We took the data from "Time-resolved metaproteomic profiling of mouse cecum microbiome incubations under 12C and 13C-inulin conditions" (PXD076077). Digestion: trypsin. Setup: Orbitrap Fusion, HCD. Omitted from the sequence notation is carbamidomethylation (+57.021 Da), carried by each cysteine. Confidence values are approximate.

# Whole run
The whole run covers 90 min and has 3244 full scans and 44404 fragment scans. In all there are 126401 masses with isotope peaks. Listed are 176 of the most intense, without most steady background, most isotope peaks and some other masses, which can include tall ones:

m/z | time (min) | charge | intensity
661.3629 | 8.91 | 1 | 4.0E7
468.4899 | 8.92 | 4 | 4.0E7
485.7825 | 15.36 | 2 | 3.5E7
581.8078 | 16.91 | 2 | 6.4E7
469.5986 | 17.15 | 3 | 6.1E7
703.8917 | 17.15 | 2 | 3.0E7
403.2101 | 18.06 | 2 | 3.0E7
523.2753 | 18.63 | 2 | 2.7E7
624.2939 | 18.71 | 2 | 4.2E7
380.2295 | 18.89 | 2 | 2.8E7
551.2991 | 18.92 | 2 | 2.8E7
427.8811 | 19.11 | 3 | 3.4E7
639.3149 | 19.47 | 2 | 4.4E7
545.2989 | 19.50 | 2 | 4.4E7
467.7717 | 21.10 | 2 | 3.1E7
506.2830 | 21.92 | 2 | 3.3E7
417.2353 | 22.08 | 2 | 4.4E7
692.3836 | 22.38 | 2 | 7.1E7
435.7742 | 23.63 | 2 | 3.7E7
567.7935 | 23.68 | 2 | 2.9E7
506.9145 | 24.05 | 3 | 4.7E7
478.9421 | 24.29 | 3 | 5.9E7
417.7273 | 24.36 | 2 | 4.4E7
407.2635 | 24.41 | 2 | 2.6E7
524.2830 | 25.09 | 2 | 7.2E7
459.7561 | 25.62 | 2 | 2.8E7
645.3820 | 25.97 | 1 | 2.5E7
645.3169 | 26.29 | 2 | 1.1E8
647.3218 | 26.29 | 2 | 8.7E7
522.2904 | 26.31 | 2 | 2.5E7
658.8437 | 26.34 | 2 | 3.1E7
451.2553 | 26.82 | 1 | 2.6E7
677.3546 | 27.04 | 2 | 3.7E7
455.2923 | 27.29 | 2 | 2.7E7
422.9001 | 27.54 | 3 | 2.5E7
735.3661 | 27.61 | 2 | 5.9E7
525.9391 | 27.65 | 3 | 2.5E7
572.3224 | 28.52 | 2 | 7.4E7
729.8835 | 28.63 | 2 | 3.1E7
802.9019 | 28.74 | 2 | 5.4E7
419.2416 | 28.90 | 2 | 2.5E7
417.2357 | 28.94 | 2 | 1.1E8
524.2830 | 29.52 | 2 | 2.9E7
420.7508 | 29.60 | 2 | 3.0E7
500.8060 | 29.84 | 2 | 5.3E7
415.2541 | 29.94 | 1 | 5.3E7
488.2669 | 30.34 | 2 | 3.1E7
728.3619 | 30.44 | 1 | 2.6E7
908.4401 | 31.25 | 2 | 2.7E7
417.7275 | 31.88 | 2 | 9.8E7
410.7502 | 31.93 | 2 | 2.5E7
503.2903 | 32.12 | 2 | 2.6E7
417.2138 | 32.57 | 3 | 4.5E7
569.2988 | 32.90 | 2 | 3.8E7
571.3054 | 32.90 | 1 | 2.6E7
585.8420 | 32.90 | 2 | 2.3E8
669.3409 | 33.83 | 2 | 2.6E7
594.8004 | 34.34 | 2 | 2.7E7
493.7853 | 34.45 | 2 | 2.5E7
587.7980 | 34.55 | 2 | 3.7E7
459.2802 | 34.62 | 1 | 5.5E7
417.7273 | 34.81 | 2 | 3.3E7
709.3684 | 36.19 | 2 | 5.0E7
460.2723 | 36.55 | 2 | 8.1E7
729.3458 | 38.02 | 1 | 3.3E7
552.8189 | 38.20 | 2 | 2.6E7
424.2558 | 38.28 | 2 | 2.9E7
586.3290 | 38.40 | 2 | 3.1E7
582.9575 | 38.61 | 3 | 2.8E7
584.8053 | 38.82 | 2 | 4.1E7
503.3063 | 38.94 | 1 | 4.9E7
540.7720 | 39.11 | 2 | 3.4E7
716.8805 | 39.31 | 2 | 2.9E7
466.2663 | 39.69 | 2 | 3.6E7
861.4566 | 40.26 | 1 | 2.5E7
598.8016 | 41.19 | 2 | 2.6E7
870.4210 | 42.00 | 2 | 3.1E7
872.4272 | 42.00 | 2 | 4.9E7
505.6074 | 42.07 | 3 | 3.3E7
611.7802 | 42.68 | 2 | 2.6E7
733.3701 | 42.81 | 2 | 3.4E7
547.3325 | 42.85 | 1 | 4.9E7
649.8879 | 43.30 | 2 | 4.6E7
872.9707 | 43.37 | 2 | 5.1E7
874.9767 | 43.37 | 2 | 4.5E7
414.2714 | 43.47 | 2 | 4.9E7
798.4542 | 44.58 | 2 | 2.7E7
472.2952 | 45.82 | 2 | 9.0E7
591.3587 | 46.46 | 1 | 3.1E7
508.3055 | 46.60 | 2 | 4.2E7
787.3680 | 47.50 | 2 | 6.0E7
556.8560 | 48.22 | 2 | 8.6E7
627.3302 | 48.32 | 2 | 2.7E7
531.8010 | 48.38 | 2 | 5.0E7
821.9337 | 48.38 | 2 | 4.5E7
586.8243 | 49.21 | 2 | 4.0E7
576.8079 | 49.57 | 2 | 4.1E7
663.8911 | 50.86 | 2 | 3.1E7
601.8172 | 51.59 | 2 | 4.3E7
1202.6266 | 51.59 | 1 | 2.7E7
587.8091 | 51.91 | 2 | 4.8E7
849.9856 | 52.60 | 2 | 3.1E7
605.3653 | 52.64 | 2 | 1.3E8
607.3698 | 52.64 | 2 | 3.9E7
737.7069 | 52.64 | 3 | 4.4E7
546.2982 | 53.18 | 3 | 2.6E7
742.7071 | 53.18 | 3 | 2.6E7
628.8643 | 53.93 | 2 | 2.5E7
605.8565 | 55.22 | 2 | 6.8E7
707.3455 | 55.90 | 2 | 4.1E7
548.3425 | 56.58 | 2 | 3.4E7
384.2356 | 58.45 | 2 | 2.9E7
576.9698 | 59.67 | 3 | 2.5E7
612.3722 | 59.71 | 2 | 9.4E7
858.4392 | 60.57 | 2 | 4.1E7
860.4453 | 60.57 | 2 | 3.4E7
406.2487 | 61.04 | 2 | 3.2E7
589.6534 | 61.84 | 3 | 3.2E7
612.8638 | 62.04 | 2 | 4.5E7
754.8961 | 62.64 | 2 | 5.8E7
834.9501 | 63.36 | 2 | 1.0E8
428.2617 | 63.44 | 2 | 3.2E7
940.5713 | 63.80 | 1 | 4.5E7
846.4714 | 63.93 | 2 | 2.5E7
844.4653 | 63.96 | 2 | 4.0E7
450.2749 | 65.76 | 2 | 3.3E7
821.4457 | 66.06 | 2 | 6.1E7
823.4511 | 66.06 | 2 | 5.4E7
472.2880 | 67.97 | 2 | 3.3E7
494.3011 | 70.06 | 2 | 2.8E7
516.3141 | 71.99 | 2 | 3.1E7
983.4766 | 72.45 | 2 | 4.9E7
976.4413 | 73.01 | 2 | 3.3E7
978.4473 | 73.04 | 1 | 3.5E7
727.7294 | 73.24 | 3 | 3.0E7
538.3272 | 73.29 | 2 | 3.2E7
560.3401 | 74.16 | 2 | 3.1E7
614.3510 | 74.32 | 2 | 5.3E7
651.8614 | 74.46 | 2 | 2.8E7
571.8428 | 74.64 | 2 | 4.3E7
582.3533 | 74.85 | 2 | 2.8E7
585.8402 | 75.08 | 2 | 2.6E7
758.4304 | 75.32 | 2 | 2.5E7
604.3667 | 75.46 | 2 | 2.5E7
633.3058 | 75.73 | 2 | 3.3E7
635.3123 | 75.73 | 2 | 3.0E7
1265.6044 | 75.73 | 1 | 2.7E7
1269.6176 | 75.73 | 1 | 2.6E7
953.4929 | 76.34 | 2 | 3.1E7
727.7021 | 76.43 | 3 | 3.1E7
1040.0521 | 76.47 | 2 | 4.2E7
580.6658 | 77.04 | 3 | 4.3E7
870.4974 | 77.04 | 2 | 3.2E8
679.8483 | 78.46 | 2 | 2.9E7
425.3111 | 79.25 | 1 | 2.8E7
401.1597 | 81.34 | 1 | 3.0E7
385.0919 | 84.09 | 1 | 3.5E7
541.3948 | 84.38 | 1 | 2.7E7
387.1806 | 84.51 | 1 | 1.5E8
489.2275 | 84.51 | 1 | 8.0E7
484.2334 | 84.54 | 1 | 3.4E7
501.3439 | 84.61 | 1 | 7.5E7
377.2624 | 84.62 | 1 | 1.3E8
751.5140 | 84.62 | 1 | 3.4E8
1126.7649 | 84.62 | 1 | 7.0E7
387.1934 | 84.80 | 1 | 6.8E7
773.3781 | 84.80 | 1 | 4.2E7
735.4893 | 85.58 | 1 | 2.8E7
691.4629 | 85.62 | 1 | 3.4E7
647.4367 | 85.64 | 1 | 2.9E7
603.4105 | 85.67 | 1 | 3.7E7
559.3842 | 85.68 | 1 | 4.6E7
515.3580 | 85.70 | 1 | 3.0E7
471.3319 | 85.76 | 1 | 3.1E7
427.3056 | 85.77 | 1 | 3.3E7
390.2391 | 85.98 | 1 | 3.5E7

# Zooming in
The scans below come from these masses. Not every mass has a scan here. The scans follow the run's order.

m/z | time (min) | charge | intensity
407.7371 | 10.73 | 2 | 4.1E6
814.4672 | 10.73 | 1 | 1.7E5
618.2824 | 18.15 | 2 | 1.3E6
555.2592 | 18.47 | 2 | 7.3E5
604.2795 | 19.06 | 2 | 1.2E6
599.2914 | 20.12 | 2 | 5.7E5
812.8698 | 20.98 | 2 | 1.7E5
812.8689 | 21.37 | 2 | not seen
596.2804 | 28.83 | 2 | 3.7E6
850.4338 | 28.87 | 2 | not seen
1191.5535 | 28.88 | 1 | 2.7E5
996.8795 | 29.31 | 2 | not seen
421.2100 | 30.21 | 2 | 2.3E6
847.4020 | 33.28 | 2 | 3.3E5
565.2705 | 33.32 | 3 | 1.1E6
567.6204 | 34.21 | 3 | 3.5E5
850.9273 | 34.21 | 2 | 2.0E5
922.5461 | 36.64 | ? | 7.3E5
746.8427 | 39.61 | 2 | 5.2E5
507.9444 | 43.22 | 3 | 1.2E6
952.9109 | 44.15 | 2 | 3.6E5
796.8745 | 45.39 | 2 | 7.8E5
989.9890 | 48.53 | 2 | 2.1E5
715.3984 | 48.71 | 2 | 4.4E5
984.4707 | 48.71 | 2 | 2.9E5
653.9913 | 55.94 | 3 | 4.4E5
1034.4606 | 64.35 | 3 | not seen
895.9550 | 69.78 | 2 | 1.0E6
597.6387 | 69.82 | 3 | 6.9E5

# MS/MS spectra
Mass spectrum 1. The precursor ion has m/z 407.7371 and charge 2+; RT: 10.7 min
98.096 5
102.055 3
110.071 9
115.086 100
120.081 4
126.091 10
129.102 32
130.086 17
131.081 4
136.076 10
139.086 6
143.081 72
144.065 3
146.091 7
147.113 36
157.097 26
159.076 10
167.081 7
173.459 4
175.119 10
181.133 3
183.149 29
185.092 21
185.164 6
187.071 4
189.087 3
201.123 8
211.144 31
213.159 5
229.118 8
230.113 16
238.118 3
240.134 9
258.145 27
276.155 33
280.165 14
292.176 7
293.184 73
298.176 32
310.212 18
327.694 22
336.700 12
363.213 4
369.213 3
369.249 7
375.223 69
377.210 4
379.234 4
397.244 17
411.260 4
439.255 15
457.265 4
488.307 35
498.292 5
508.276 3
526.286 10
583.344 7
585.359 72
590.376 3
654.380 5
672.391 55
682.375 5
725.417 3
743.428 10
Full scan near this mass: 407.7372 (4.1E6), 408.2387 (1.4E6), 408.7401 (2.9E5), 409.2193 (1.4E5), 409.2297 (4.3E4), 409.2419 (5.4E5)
Candidate: AASPIVEK
Probability: 0.99
Runners-up: -
Peaks accounted for: 115.086 [a2] | 293.184 [y5²⁺] | 585.359 [y5] | 143.081 [b2] | 375.223 [y3] | 672.391 [y6] | 147.113 [y1] | 488.307 [y4] | 276.155 [y2] | 298.176 [internal SPI] | 129.102 [y1-H2O] | 211.144 [internal PI] | 183.149 [internal PI-CO] | 258.145 [y2-H2O] | 157.097 [internal SP-CO] | 327.694 [y6-H2O²⁺] | 185.092 [internal SP] | 310.212 [internal PIV] | 397.244 [internal SPIV] | 130.086 [y1-NH3] | 230.113 [b3] | 439.255 [internal PIVE] | 280.165 [internal SPI-H2O] | 336.700 [y6²⁺] | 159.076 [internal AS] | 743.428 [y7] | 201.123 [internal VE-CO] | 229.118 [internal VE] | 167.081 [internal SP-H2O] | 185.164 [internal IV-CO] | 213.159 [internal IV] | 654.380 [y6-H2O] | 131.081 [internal AS-CO] | 363.213 [y7-H2O²⁺] | 369.213 [internal ASPI] | 102.055 [imm. E] | 725.417 [y7-H2O]

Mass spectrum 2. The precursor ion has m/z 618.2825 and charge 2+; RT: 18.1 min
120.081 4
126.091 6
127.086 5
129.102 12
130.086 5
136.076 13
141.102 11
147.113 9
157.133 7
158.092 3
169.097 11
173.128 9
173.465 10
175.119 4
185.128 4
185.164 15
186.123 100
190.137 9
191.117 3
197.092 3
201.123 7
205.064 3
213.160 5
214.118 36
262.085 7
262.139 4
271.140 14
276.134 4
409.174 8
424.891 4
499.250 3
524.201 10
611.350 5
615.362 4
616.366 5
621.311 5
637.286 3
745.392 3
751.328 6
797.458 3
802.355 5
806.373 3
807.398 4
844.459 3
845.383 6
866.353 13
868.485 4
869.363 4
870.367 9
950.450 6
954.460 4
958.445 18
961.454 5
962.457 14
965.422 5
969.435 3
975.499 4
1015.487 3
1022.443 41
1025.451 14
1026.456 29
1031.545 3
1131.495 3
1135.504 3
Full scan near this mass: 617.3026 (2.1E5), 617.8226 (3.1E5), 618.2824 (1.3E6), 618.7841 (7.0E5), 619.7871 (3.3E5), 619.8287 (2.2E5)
Candidate: NVGVDNIDM(+15.99)DK
Probability: 0.99
Runners-up: -
Peaks accounted for: 186.123 [a2] | 1022.443 [y9] | 214.118 [b2] | 958.445 [y9-CH4SO] | 271.140 [b3] | 1025.451 [b10-CH4SO] | 866.353 [y7] | 129.102 [y1-H2O] | 524.201 [y4] | 147.113 [y1] | 409.174 [y3] | 751.328 [y6] | 802.355 [y7-CH4SO] | 130.086 [y1-NH3] | 965.422 [y8] | 262.139 [y2] | 637.286 [y5] | 197.092 [b2-NH3]

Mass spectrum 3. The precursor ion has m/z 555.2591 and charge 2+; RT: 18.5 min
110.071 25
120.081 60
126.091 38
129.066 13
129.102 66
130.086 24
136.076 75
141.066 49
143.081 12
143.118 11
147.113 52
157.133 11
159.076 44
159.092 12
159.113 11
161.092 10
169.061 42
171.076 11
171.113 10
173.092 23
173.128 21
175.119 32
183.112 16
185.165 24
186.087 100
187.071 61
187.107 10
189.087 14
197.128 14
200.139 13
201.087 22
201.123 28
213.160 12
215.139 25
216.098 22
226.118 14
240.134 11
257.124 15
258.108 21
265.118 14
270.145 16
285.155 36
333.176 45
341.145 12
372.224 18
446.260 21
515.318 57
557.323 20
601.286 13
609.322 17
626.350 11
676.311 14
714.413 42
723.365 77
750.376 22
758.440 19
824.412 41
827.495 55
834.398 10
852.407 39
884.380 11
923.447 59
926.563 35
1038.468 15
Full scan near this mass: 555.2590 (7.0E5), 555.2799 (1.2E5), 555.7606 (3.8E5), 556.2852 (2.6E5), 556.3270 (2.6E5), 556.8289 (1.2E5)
Candidate: ADAENYLGEK
Probability: 0.99
Runners-up: -
Peaks accounted for: 723.365 [y6] | 136.076 [imm. Y] | 129.102 [y1-H2O] | 187.071 [b2] | 923.447 [y8] | 147.113 [y1] | 333.176 [y3] | 159.076 [a2] | 169.061 [b2-H2O] | 852.407 [y7] | 130.086 [y1-NH3] | 446.260 [y4] | 258.108 [b3] | 609.322 [y5] | 1038.468 [y9] | 834.398 [y7-H2O]

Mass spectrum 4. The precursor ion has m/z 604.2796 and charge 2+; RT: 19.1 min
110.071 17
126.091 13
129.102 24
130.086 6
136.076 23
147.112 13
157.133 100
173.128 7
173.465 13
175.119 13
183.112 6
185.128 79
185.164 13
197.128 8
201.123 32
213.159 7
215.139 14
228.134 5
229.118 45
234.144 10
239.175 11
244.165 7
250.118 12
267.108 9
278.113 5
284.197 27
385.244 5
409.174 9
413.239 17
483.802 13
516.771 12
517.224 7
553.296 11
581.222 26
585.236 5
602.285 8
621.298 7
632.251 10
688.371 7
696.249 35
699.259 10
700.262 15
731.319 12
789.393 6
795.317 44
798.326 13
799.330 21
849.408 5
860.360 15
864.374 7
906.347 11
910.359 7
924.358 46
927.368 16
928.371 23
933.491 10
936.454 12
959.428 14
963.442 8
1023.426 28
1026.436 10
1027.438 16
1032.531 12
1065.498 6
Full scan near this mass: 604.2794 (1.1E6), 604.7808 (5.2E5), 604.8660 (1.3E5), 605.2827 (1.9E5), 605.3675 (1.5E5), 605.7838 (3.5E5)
Candidate: ALVEVDGDM(+15.99)DK
Probability: 0.99
Runners-up: -
Peaks accounted for: 157.133 [a2] | 185.128 [b2] | 924.358 [y8] | 229.118 [internal VE] | 795.317 [y7] | 696.249 [y6] | 201.123 [internal VE-CO] | 1023.426 [y9] | 284.197 [b3] | 581.222 [y5] | 129.102 [y1-H2O] | 413.239 [b4] | 860.360 [y8-CH4SO] | 959.428 [y9-CH4SO] | 185.164 [internal LV-CO] | 147.112 [y1] | 731.319 [y7-CH4SO] | 906.347 [y8-H2O] | 632.251 [y6-CH4SO] | 409.174 [y3] | 213.159 [internal LV] | 517.224 [y5-CH4SO] | 130.086 [y1-NH3] | 385.244 [a4]

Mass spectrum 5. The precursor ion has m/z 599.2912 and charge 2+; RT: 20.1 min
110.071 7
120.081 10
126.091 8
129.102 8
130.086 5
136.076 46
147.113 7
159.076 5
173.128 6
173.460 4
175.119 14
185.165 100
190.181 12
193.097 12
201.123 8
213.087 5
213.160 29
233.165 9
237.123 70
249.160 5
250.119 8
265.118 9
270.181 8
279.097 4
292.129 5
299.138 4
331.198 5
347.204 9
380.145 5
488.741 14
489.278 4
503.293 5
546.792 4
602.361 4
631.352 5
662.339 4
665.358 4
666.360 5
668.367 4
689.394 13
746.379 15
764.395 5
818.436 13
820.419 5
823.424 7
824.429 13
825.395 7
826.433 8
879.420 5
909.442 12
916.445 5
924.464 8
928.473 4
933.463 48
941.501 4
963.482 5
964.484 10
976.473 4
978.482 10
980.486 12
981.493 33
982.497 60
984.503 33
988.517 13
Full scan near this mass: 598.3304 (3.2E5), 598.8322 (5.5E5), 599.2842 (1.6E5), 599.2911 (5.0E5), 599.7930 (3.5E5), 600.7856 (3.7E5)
Candidate: TYDESLNTVR
Probability: 0.99
Runners-up: -
Peaks accounted for: 237.123 [a2] | 933.463 [y8] | 136.076 [imm. Y] | 175.119 [y1] | 689.394 [y6] | 818.436 [y7] | 265.118 [b2] | 380.145 [b3] | 916.445 [y8-NH3] | 602.361 [y5] | 489.278 [y4]

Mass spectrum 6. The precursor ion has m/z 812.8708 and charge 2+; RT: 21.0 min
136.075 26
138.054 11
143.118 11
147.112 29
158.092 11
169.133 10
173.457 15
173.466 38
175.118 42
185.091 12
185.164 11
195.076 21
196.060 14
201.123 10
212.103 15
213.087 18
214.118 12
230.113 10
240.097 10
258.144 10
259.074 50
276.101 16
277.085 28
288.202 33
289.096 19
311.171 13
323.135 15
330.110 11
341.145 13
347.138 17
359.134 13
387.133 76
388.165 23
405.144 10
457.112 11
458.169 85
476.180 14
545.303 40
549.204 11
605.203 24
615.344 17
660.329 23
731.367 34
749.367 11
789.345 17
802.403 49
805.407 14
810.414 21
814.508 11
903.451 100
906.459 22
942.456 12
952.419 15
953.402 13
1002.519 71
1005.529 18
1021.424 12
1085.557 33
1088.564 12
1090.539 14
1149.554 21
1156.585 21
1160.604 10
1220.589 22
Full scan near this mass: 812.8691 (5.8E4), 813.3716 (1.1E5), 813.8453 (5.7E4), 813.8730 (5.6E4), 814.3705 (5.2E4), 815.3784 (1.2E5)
Candidate: EM(+15.99)QAM(+15.99)VTAADQELR
Probability: 0.99
Runners-up: -
Peaks accounted for: 903.451 [y8] | 458.169 [b4-H2O] | 387.133 [b3-H2O] | 1002.519 [y9] | 259.074 [b2-H2O] | 802.403 [y7] | 175.118 [y1] | 545.303 [y4] | 731.367 [y6] | 288.202 [y2] | 1085.557 [y10-CH4SO] | 277.085 [b2] | 605.203 [b5-H2O] | 660.329 [y5] | 1220.589 [y11] | 1149.554 [y10] | 213.087 [b2-CH4SO] | 347.138 [internal M(+15.99)QA] | 276.101 [internal M(+15.99)Q] | 476.180 [b4] | 341.145 [b3-CH4SO] | 158.092 [y1-NH3] | 405.144 [b3] | 201.123 [internal VT]

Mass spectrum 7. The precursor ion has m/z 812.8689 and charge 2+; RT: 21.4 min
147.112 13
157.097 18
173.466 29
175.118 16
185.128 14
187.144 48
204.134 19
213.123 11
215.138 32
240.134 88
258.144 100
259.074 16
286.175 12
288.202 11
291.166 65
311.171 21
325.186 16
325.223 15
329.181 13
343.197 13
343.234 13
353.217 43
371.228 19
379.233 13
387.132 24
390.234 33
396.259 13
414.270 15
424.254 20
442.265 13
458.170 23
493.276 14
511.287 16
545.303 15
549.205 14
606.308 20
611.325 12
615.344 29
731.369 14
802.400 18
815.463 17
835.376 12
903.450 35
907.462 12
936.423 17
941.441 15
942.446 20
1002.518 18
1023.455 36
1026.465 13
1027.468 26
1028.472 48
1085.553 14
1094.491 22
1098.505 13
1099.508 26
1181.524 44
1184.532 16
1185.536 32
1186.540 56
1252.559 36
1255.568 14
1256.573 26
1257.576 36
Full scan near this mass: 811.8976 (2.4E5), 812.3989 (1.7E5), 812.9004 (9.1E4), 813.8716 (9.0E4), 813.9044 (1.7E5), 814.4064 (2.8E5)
The same precursor as scan 6 and at about the same time. Recurring here: that scan's y1, y2, y4, y6, y7, y8 and y9.
Candidate: EM(+15.99)QAM(+15.99)VTAADQELR
Probability: 0.90
Runners-up: -
Peaks accounted for: 903.450 [y8] | 387.132 [b3-H2O] | 458.170 [b4-H2O] | 802.400 [y7] | 1002.518 [y9] | 259.074 [b2-H2O] | 175.118 [y1] | 545.303 [y4] | 1085.553 [y10-CH4SO] | 731.369 [y6] | 288.202 [y2]
Likely also present: GVTLASASTNDSEVSGK (2+), giving 147.112 [y1] | 157.097 [b2] | 204.134 [y2] | 258.144 [b3] | 291.166 [y3] | 371.228 [b4] | 390.234 [y4] | 442.265 [b5] | 606.308 [y6] | 835.376 [y8] | 936.423 [y9] | 1023.455 [y10] | 1094.491 [y11] | 1181.524 [y12] | 1252.559 [y13]

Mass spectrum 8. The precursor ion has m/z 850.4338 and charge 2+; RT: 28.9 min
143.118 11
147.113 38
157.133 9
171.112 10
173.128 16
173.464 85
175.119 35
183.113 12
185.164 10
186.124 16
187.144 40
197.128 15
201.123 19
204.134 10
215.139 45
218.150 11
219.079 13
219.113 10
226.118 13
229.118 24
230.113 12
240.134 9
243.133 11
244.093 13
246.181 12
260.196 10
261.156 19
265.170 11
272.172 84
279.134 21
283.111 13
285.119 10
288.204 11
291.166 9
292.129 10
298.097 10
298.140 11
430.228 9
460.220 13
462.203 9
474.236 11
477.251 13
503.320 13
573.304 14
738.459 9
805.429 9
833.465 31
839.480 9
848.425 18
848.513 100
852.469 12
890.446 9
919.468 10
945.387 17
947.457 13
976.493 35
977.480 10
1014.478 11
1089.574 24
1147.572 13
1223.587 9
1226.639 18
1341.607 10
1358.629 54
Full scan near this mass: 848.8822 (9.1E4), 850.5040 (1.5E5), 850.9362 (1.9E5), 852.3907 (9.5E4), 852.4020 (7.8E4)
Candidate: IVTCHLGNGASLCAVK
Probability: 0.85
Runners-up: ITVCHLGNGASLCAVK [0.15]
Fragments explained for the leading candidate: 147.113 [y1] | 976.493 [y10] | 1089.574 [y11] | 1226.639 [y12] | 573.304 [y5-NH3] | 460.220 [y4-NH3] | 477.251 [y4] | 246.181 [y2] | 474.236 [b4] | 185.164 [a2] | 919.468 [y9] | 805.429 [y8]

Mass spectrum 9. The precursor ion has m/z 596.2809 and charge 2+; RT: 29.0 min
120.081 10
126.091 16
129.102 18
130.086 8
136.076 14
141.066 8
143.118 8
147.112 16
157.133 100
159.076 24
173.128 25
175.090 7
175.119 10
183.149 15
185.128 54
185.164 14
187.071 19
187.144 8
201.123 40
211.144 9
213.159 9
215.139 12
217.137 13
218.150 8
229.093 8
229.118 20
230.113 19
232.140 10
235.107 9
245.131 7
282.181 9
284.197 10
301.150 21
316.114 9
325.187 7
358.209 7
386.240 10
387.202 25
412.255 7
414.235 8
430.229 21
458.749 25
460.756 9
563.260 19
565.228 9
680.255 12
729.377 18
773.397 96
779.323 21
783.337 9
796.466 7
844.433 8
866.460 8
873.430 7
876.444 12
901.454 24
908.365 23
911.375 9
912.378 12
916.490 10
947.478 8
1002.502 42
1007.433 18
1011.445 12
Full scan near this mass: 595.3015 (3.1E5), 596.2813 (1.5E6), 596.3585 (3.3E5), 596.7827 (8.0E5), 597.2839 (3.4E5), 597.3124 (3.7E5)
Relative to scan 4, this peptide measures about 16.00 Da lighter. Recurring here: that scan's b2, b3 and y1. Moved by the same mass: scan 4's y5 to 565.228, y6 to 680.255, y7 to 779.323, y8 to 908.365, y9 to 1007.433.
Candidate: ALVEVDGDMDK
Probability: 0.99
Runners-up: -
Peaks accounted for: 157.133 [a2] | 185.128 [b2] | 908.365 [y8] | 779.323 [y7] | 129.102 [y1-H2O] | 1007.433 [y9] | 147.112 [y1] | 680.255 [y6] | 284.197 [b3] | 565.228 [y5] | 130.086 [y1-NH3]

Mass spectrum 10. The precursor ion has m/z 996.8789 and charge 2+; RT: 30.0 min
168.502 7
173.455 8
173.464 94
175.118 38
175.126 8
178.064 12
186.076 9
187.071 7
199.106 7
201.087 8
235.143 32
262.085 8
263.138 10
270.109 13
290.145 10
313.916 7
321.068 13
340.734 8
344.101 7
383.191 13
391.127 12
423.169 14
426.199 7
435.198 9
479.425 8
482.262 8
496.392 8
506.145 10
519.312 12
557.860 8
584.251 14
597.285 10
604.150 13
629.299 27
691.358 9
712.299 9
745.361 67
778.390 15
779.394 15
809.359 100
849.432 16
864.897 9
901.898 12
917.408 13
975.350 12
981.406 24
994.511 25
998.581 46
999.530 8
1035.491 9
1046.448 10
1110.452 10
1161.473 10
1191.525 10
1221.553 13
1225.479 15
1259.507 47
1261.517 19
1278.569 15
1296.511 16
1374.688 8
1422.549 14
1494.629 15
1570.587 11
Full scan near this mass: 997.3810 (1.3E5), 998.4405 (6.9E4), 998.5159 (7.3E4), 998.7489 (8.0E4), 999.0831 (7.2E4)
Candidate: YVCCNADEGDPGAFM(+15.99)DR
Probability: 0.99
Runners-up: -
Peaks accounted for: 809.359 [y7] | 745.361 [y7-CH4SO] | 175.118 [y1] | 235.143 [a2] | 981.406 [y9] | 1296.511 [y12] | 1225.479 [y11] | 584.251 [y4] | 423.169 [b3] | 270.109 [internal GDP] | 917.408 [y9-CH4SO] | 1570.587 [y14] | 506.145 [internal CCNA] | 290.145 [y2] | 1046.448 [y10-CH4SO] | 1110.452 [y10] | 1161.473 [y11-CH4SO] | 263.138 [b2]

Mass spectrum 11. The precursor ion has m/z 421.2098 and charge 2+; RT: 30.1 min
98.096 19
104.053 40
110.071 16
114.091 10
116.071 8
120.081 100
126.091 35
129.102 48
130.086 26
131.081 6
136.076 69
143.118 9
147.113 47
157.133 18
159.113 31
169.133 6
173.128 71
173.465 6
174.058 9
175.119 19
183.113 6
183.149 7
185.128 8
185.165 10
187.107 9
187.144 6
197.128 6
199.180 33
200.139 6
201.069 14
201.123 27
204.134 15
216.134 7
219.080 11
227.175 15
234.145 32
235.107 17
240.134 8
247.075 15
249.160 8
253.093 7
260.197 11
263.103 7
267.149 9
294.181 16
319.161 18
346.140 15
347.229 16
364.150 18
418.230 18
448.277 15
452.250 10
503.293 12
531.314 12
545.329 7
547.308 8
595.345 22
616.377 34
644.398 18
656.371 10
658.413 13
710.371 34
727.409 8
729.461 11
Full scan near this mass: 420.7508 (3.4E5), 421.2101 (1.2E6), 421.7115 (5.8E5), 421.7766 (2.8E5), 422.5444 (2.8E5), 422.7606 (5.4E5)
Candidate: MDFTLSK
Probability: 0.95
Runners-up: -
Peaks accounted for: 120.081 [imm. F] | 129.102 [y1-H2O] | 147.113 [y1] | 104.053 [imm. M] | 710.371 [y6] | 234.145 [y2] | 130.086 [y1-NH3] | 595.345 [y5] | 364.150 [internal DFT] | 347.229 [y3] | 346.140 [internal DFT-H2O] | 448.277 [y4] | 247.075 [b2] | 219.080 [a2] | 216.134 [y2-H2O]

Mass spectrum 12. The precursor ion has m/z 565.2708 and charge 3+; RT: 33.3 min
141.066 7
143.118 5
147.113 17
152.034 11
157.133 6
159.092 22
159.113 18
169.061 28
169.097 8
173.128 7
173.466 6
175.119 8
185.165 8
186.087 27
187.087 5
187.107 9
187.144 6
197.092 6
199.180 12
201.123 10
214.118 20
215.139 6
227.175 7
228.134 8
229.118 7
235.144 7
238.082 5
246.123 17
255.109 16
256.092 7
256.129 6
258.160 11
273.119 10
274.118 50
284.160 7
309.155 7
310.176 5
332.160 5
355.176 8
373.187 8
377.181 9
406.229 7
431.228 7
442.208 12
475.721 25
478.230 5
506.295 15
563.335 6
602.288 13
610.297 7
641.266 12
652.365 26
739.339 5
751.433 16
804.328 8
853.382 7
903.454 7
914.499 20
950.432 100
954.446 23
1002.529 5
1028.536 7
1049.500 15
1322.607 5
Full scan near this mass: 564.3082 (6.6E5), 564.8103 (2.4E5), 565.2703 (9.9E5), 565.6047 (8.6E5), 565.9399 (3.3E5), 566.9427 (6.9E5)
Candidate: GQSVSWVPNEHYYK
Probability: 0.99
Runners-up: -
Peaks accounted for: 950.432 [y7] | 169.061 [b2-NH3] | 186.087 [b2] | 475.721 [y7²⁺] | 159.092 [imm. W] | 147.113 [y1] | 255.109 [b3-H2O] | 1049.500 [y8] | 641.266 [internal PNEHY] | 273.119 [b3] | 355.176 [internal VSW-H2O] | 373.187 [internal VSW] | 804.328 [internal PNEHYY] | 256.092 [b3-NH3] | 610.297 [y4] | 853.382 [y6] | 310.176 [y2] | 1322.607 [y10] | 739.339 [y5]

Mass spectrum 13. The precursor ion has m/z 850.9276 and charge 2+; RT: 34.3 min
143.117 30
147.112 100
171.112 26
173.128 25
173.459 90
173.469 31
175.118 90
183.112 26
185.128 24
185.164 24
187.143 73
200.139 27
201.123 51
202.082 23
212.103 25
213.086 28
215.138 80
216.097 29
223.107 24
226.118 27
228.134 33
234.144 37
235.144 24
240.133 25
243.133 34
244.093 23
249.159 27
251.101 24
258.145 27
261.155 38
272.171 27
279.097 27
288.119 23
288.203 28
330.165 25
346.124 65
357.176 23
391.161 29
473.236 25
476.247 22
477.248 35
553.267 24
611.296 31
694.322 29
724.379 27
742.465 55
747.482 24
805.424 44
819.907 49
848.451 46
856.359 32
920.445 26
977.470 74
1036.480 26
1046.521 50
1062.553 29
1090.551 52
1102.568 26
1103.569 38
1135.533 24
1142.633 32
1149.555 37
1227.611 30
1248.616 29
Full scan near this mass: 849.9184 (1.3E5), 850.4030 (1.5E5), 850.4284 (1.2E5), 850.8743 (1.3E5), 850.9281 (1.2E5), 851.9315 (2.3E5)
Against scan 8, this peptide measures about 0.99 Da heavier. Recurring here: that scan's y1, y4 and y8. Moved by the same mass: scan 8's y9 to 920.445, y10 to 977.470, y11 to 1090.551, y12 to 1227.611.
Candidate: IVTCHLGN(+0.98)GASLCAVK
Probability: 0.98
Runners-up: -
Peaks accounted for: 147.112 [y1] | 977.470 [y10] | 1090.551 [y11] | 805.424 [y8] | 477.248 [y4] | 611.296 [b5] | 1227.611 [y12] | 694.322 [y13²⁺] | 216.097 [internal GAS] | 724.379 [b6] | 920.445 [y9] | 185.164 [a2] | 244.093 [internal N(+0.98)GA]

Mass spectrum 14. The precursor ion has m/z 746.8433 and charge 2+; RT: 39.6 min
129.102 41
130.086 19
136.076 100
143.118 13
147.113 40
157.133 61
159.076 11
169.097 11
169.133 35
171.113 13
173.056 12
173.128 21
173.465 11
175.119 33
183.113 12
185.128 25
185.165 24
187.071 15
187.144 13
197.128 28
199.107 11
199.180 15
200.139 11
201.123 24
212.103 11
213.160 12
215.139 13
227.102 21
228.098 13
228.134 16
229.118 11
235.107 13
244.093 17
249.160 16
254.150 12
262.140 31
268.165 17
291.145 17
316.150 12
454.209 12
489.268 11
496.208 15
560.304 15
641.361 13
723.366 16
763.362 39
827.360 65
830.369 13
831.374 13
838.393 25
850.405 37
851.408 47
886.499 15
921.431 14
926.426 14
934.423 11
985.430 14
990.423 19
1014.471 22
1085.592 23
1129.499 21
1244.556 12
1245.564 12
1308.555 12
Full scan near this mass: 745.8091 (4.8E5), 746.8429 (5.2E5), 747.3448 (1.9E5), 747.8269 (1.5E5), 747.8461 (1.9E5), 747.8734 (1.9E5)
Candidate: ALGGGFYPAYSM(+15.99)DK
Probability: 0.90
Runners-up: -
Peaks accounted for: 136.076 [imm. Y] | 827.360 [y7] | 157.133 [a2] | 129.102 [y1-H2O] | 147.113 [y1] | 763.362 [y7-CH4SO] | 262.140 [y2] | 185.128 [b2] | 130.086 [y1-NH3] | 990.423 [y8] | 228.134 [internal LGG] | 496.208 [y4] | 926.426 [y8-CH4SO] | 1308.555 [y12] | 1245.564 [y12-CH4SO isotope] | 1244.556 [y12-CH4SO]
Likely also present: GDADFM(+15.99)DYANIDK (2+), giving 173.056 [b2] | 244.093 [b3] | 489.268 [y4] | 560.304 [y5] | 723.366 [y6] | 838.393 [y7] | 985.430 [y8]

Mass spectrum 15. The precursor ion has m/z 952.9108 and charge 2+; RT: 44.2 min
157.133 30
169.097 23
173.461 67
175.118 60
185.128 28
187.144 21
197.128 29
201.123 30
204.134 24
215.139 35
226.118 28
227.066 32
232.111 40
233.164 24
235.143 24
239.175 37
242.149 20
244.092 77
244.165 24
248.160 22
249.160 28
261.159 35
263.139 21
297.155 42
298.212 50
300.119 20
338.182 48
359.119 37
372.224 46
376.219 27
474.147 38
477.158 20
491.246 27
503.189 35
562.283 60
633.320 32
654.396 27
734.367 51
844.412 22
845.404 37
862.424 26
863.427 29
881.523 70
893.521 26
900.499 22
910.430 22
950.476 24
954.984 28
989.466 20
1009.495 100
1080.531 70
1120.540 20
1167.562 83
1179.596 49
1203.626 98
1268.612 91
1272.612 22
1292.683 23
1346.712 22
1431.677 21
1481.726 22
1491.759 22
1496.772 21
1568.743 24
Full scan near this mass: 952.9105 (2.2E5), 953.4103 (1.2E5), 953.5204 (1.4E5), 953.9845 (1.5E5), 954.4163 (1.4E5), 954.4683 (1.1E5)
Candidate: DQDDYTSAFQTAADQTK
Probability: 0.99
Runners-up: -
Peaks accounted for: 1009.495 [y9] | 1268.612 [y12] | 1167.562 [y11] | 244.092 [b2] | 1080.531 [y10] | 562.283 [y5] | 734.367 [y7] | 474.147 [b4] | 845.404 [y8-NH3] | 359.119 [b3] | 633.320 [y6] | 227.066 [b2-NH3] | 863.427 [y8 isotope] | 491.246 [y4] | 376.219 [y3] | 862.424 [y8] | 844.412 [y8-H2O] | 248.160 [y2] | 1431.677 [y13]

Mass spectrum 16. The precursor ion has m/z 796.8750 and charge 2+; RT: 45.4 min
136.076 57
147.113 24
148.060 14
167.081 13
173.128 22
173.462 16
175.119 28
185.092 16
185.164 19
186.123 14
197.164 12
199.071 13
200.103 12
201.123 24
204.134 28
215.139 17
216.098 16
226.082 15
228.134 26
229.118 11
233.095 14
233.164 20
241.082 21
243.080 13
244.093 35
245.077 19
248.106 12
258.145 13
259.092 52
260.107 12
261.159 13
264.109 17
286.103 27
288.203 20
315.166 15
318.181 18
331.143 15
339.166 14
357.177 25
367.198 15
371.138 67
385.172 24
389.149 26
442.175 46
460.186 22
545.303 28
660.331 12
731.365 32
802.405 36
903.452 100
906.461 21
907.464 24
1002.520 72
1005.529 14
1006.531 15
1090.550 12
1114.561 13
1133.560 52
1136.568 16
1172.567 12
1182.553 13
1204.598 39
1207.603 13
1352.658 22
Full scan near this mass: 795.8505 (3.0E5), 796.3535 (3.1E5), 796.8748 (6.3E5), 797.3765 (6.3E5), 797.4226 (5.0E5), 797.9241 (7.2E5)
Against scan 7, this peptide measures about 31.99 Da lighter. Shared peaks include scan 7's y1, y2, y4, y6, y7, y8 and y9.
Candidate: EMQAMVTAADQELR
Probability: 0.99
Runners-up: -
Peaks accounted for: 903.452 [y8] | 1002.520 [y9] | 371.138 [b3-H2O] | 1133.560 [y10] | 442.175 [b4-H2O] | 1204.598 [y11] | 802.405 [y7] | 731.365 [y6] | 175.119 [y1] | 545.303 [y4] | 389.149 [b3] | 460.186 [b4] | 288.203 [y2] | 331.143 [internal MQA] | 233.095 [a2] | 243.080 [b2-H2O] | 660.331 [y5]

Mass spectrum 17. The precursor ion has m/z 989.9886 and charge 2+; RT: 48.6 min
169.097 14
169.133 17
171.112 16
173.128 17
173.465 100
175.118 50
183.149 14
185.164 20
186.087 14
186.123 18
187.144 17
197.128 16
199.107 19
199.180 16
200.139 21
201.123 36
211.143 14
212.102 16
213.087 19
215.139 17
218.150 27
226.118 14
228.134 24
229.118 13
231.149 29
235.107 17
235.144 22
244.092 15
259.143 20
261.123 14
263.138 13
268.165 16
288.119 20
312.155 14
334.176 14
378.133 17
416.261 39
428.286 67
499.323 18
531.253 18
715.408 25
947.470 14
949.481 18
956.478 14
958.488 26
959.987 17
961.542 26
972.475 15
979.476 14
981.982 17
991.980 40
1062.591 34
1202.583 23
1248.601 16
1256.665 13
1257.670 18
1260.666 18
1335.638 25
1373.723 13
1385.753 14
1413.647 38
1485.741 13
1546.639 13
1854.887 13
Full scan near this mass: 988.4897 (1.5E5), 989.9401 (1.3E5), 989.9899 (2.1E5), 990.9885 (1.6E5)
Candidate: EM(+15.99)TLNDGHTFVALDQIR with an M+3 precursor
Probability: 0.99
Runners-up: -
Peaks accounted for: 175.118 [y1] | 416.261 [y3] | 1062.591 [y9] | 961.542 [y8] | 715.408 [y6] | 213.087 [b2-CH4SO] | 1257.670 [y11 isotope] | 378.133 [b3] | 956.478 [p-CH4SO²⁺] | 979.476 [p-H2O²⁺] | 1485.741 [y13] | 1256.665 [y11]

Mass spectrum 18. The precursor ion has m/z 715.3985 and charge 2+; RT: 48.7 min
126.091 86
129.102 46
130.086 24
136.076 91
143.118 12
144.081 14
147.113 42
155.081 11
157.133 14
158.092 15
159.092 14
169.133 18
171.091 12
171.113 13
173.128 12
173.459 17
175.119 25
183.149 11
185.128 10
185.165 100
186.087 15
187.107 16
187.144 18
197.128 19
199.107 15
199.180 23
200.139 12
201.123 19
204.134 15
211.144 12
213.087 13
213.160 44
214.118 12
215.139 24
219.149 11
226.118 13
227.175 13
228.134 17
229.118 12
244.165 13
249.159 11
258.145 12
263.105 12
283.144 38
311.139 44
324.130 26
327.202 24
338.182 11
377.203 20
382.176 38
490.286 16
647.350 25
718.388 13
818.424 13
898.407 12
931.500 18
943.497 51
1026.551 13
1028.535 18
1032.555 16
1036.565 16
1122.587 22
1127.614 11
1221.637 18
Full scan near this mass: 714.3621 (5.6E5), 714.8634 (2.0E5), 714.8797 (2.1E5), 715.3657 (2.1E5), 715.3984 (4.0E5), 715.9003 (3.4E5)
Candidate: LVNATLNDVLTEK
Probability: 0.99
Runners-up: -
Peaks accounted for: 185.165 [a2] | 129.102 [y1-H2O] | 213.160 [b2] | 147.113 [y1] | 327.202 [b3] | 130.086 [y1-NH3] | 377.203 [y3] | 931.500 [y8] | 490.286 [y4] | 1036.565 [b10-NH3] | 1032.555 [y9] | 818.424 [y7] | 258.145 [y2-H2O]

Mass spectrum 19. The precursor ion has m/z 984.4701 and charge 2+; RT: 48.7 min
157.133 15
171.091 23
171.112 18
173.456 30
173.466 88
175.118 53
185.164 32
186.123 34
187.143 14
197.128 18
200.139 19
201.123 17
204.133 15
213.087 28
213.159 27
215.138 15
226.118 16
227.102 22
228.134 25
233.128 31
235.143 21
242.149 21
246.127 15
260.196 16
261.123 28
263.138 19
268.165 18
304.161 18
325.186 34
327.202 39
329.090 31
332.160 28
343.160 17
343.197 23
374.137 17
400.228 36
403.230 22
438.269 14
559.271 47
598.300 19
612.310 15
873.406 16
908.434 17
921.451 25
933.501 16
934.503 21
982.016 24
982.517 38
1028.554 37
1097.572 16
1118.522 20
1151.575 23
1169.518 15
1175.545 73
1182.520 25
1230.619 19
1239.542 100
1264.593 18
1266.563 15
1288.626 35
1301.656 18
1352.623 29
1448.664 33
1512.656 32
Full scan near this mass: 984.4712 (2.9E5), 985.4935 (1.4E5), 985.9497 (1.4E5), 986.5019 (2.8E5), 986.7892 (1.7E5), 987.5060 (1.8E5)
Candidate: GLATLCIGGGM(+15.99)GCSTIVER
Probability: 0.99
Runners-up: -
Peaks accounted for: 1239.542 [y12] | 1175.545 [y12-CH4SO] | 175.118 [y1] | 1288.626 [y13-CH4SO] | 325.186 [b4-H2O] | 1448.664 [y14-CH4SO] | 1512.656 [y14] | 1352.623 [y13] | 1182.520 [y11] | 921.451 [y8] | 228.134 [internal IGG] | 343.197 [b4] | 403.230 [y3] | 242.149 [b3] | 1118.522 [y11-CH4SO] | 598.300 [b6-H2O] | 171.112 [b2] | 304.161 [y2] | 438.269 [b5-H2O]

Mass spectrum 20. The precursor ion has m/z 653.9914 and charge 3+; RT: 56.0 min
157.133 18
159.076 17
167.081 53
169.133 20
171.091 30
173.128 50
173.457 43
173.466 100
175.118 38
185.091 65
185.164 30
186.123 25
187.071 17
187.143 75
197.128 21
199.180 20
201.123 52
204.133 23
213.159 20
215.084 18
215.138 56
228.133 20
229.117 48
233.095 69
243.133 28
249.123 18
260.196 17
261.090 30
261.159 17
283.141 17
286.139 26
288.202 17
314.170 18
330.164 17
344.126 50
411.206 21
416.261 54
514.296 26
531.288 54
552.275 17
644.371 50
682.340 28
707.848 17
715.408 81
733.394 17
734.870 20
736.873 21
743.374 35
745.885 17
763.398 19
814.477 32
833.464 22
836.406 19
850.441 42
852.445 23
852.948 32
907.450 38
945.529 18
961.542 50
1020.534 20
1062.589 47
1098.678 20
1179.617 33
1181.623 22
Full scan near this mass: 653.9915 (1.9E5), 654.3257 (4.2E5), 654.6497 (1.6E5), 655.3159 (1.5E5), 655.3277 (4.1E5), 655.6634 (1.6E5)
Candidate: EMTLNDGHTFVALDQIR
Probability: 0.99
Runners-up: -
Peaks accounted for: 715.408 [y6] | 233.095 [a2] | 416.261 [y3] | 531.288 [y4] | 644.371 [y5] | 961.542 [y8] | 344.126 [b3-H2O] | 1062.589 [y9] | 850.441 [y15²⁺] | 907.450 [y16-NH3²⁺] | 175.118 [y1] | 743.374 [y13²⁺] | 814.477 [y7] | 261.090 [b2] | 288.202 [y2]

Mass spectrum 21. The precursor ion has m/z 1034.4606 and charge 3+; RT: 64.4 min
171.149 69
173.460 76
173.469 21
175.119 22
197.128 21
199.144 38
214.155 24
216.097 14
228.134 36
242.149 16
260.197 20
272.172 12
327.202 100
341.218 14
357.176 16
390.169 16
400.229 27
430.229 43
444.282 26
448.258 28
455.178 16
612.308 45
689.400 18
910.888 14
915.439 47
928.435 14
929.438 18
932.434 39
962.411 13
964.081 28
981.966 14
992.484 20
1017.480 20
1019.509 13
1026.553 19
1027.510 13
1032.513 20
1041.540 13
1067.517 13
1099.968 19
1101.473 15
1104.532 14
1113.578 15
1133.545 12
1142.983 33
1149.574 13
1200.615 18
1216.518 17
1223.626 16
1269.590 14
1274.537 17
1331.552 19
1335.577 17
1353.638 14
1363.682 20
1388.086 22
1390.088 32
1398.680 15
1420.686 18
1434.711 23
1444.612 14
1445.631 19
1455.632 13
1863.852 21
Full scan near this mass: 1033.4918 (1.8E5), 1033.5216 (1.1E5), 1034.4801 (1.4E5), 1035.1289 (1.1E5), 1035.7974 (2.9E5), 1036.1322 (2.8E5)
Candidate: VVQIDDFSTEFCGGTHCENTDQIGMLK
Probability: 0.90
Runners-up: -
Peaks accounted for: 327.202 [b3] | 171.149 [a2] | 199.144 [b2] | 1142.983 [y20²⁺] | 448.258 [y4] | 1388.086 [y24²⁺] | 260.197 [y2] | 1331.552 [y23²⁺] | 689.400 [y6] | 1216.518 [y21²⁺] | 357.176 [internal QID] | 341.218 [internal VQI] | 910.888 [y16²⁺] | 216.097 [internal GGT] | 1019.509 [y9]

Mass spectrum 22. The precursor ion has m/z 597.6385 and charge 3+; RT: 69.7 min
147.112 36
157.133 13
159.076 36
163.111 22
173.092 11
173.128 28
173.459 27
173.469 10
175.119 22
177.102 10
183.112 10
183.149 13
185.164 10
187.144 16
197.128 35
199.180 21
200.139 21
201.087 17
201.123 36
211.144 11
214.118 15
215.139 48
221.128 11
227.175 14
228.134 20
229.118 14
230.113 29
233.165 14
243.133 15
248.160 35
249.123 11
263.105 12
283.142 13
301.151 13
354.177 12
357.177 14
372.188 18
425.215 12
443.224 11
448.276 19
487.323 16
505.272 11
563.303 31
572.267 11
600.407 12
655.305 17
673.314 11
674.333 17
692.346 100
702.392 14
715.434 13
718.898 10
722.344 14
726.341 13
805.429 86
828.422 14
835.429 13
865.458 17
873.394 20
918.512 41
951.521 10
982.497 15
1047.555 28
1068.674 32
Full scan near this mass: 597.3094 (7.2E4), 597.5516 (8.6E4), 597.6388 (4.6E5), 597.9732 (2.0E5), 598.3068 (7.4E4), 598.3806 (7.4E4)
Candidate: SAAAAAETAELIEDSITK
Probability: 0.99
Runners-up: -
Peaks accounted for: 692.346 [y6] | 805.429 [y7] | 215.139 [internal IT] | 918.512 [y8] | 159.076 [b2] | 201.123 [internal SI] | 147.112 [y1] | 197.128 [internal IT-H2O] | 248.160 [y2] | 563.303 [y5] | 230.113 [b3] | 1047.555 [y9] | 173.128 [internal SI-CO] | 199.180 [internal LI-CO] | 873.394 [b10] | 448.276 [y4] | 372.188 [b5] | 655.305 [b8-H2O] | 201.087 [internal AE] | 674.333 [y6-H2O] | 187.144 [internal IT-CO] | 214.118 [internal AAA] | 243.133 [internal EL] | 227.175 [internal LI] | 283.142 [b4-H2O] | 726.341 [b9-H2O] | 301.151 [b4] | 425.215 [b6-H2O] | 354.177 [b5-H2O] | 673.314 [b8] | 173.092 [internal TA] | 572.267 [b7] | 443.224 [b6] | 183.112 [internal SI-H2O]
Likely also present: IVHTTFEFTDIAGLVK (3+), giving 487.323 [y5] | 600.407 [y6] | 715.434 [y7] | 828.422 [b7]

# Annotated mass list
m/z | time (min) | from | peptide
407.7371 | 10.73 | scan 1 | AASPIVEK
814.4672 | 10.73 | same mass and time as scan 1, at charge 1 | AASPIVEK
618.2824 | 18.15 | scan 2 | NVGVDNIDM(+15.99)DK
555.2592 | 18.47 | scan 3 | ADAENYLGEK
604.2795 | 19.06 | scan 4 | ALVEVDGDM(+15.99)DK
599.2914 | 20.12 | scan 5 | TYDESLNTVR
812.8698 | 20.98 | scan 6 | EM(+15.99)QAM(+15.99)VTAADQELR
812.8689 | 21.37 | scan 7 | EM(+15.99)QAM(+15.99)VTAADQELR
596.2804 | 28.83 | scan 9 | ALVEVDGDMDK
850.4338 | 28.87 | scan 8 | IVTCHLGNGASLCAVK
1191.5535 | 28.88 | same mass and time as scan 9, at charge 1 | ALVEVDGDMDK
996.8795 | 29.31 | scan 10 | YVCCNADEGDPGAFM(+15.99)DR
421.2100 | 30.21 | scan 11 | MDFTLSK
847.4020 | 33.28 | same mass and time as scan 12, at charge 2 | GQSVSWVPNEHYYK
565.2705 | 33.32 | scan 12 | GQSVSWVPNEHYYK
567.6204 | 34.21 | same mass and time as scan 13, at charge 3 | IVTCHLGN(+0.98)GASLCAVK
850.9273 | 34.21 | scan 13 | IVTCHLGN(+0.98)GASLCAVK
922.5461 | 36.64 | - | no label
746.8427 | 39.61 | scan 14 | ALGGGFYPAYSM(+15.99)DK
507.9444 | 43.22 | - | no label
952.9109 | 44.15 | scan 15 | DQDDYTSAFQTAADQTK
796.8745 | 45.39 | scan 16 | EMQAMVTAADQELR
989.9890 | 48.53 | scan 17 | EM(+15.99)TLNDGHTFVALDQIR with an M+3 precursor
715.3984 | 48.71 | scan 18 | LVNATLNDVLTEK
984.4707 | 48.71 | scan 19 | GLATLCIGGGM(+15.99)GCSTIVER
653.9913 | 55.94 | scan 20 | EMTLNDGHTFVALDQIR
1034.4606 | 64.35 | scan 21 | VVQIDDFSTEFCGGTHCENTDQIGMLK
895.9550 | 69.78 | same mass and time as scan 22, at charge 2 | SAAAAAETAELIEDSITK
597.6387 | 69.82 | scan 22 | SAAAAAETAELIEDSITK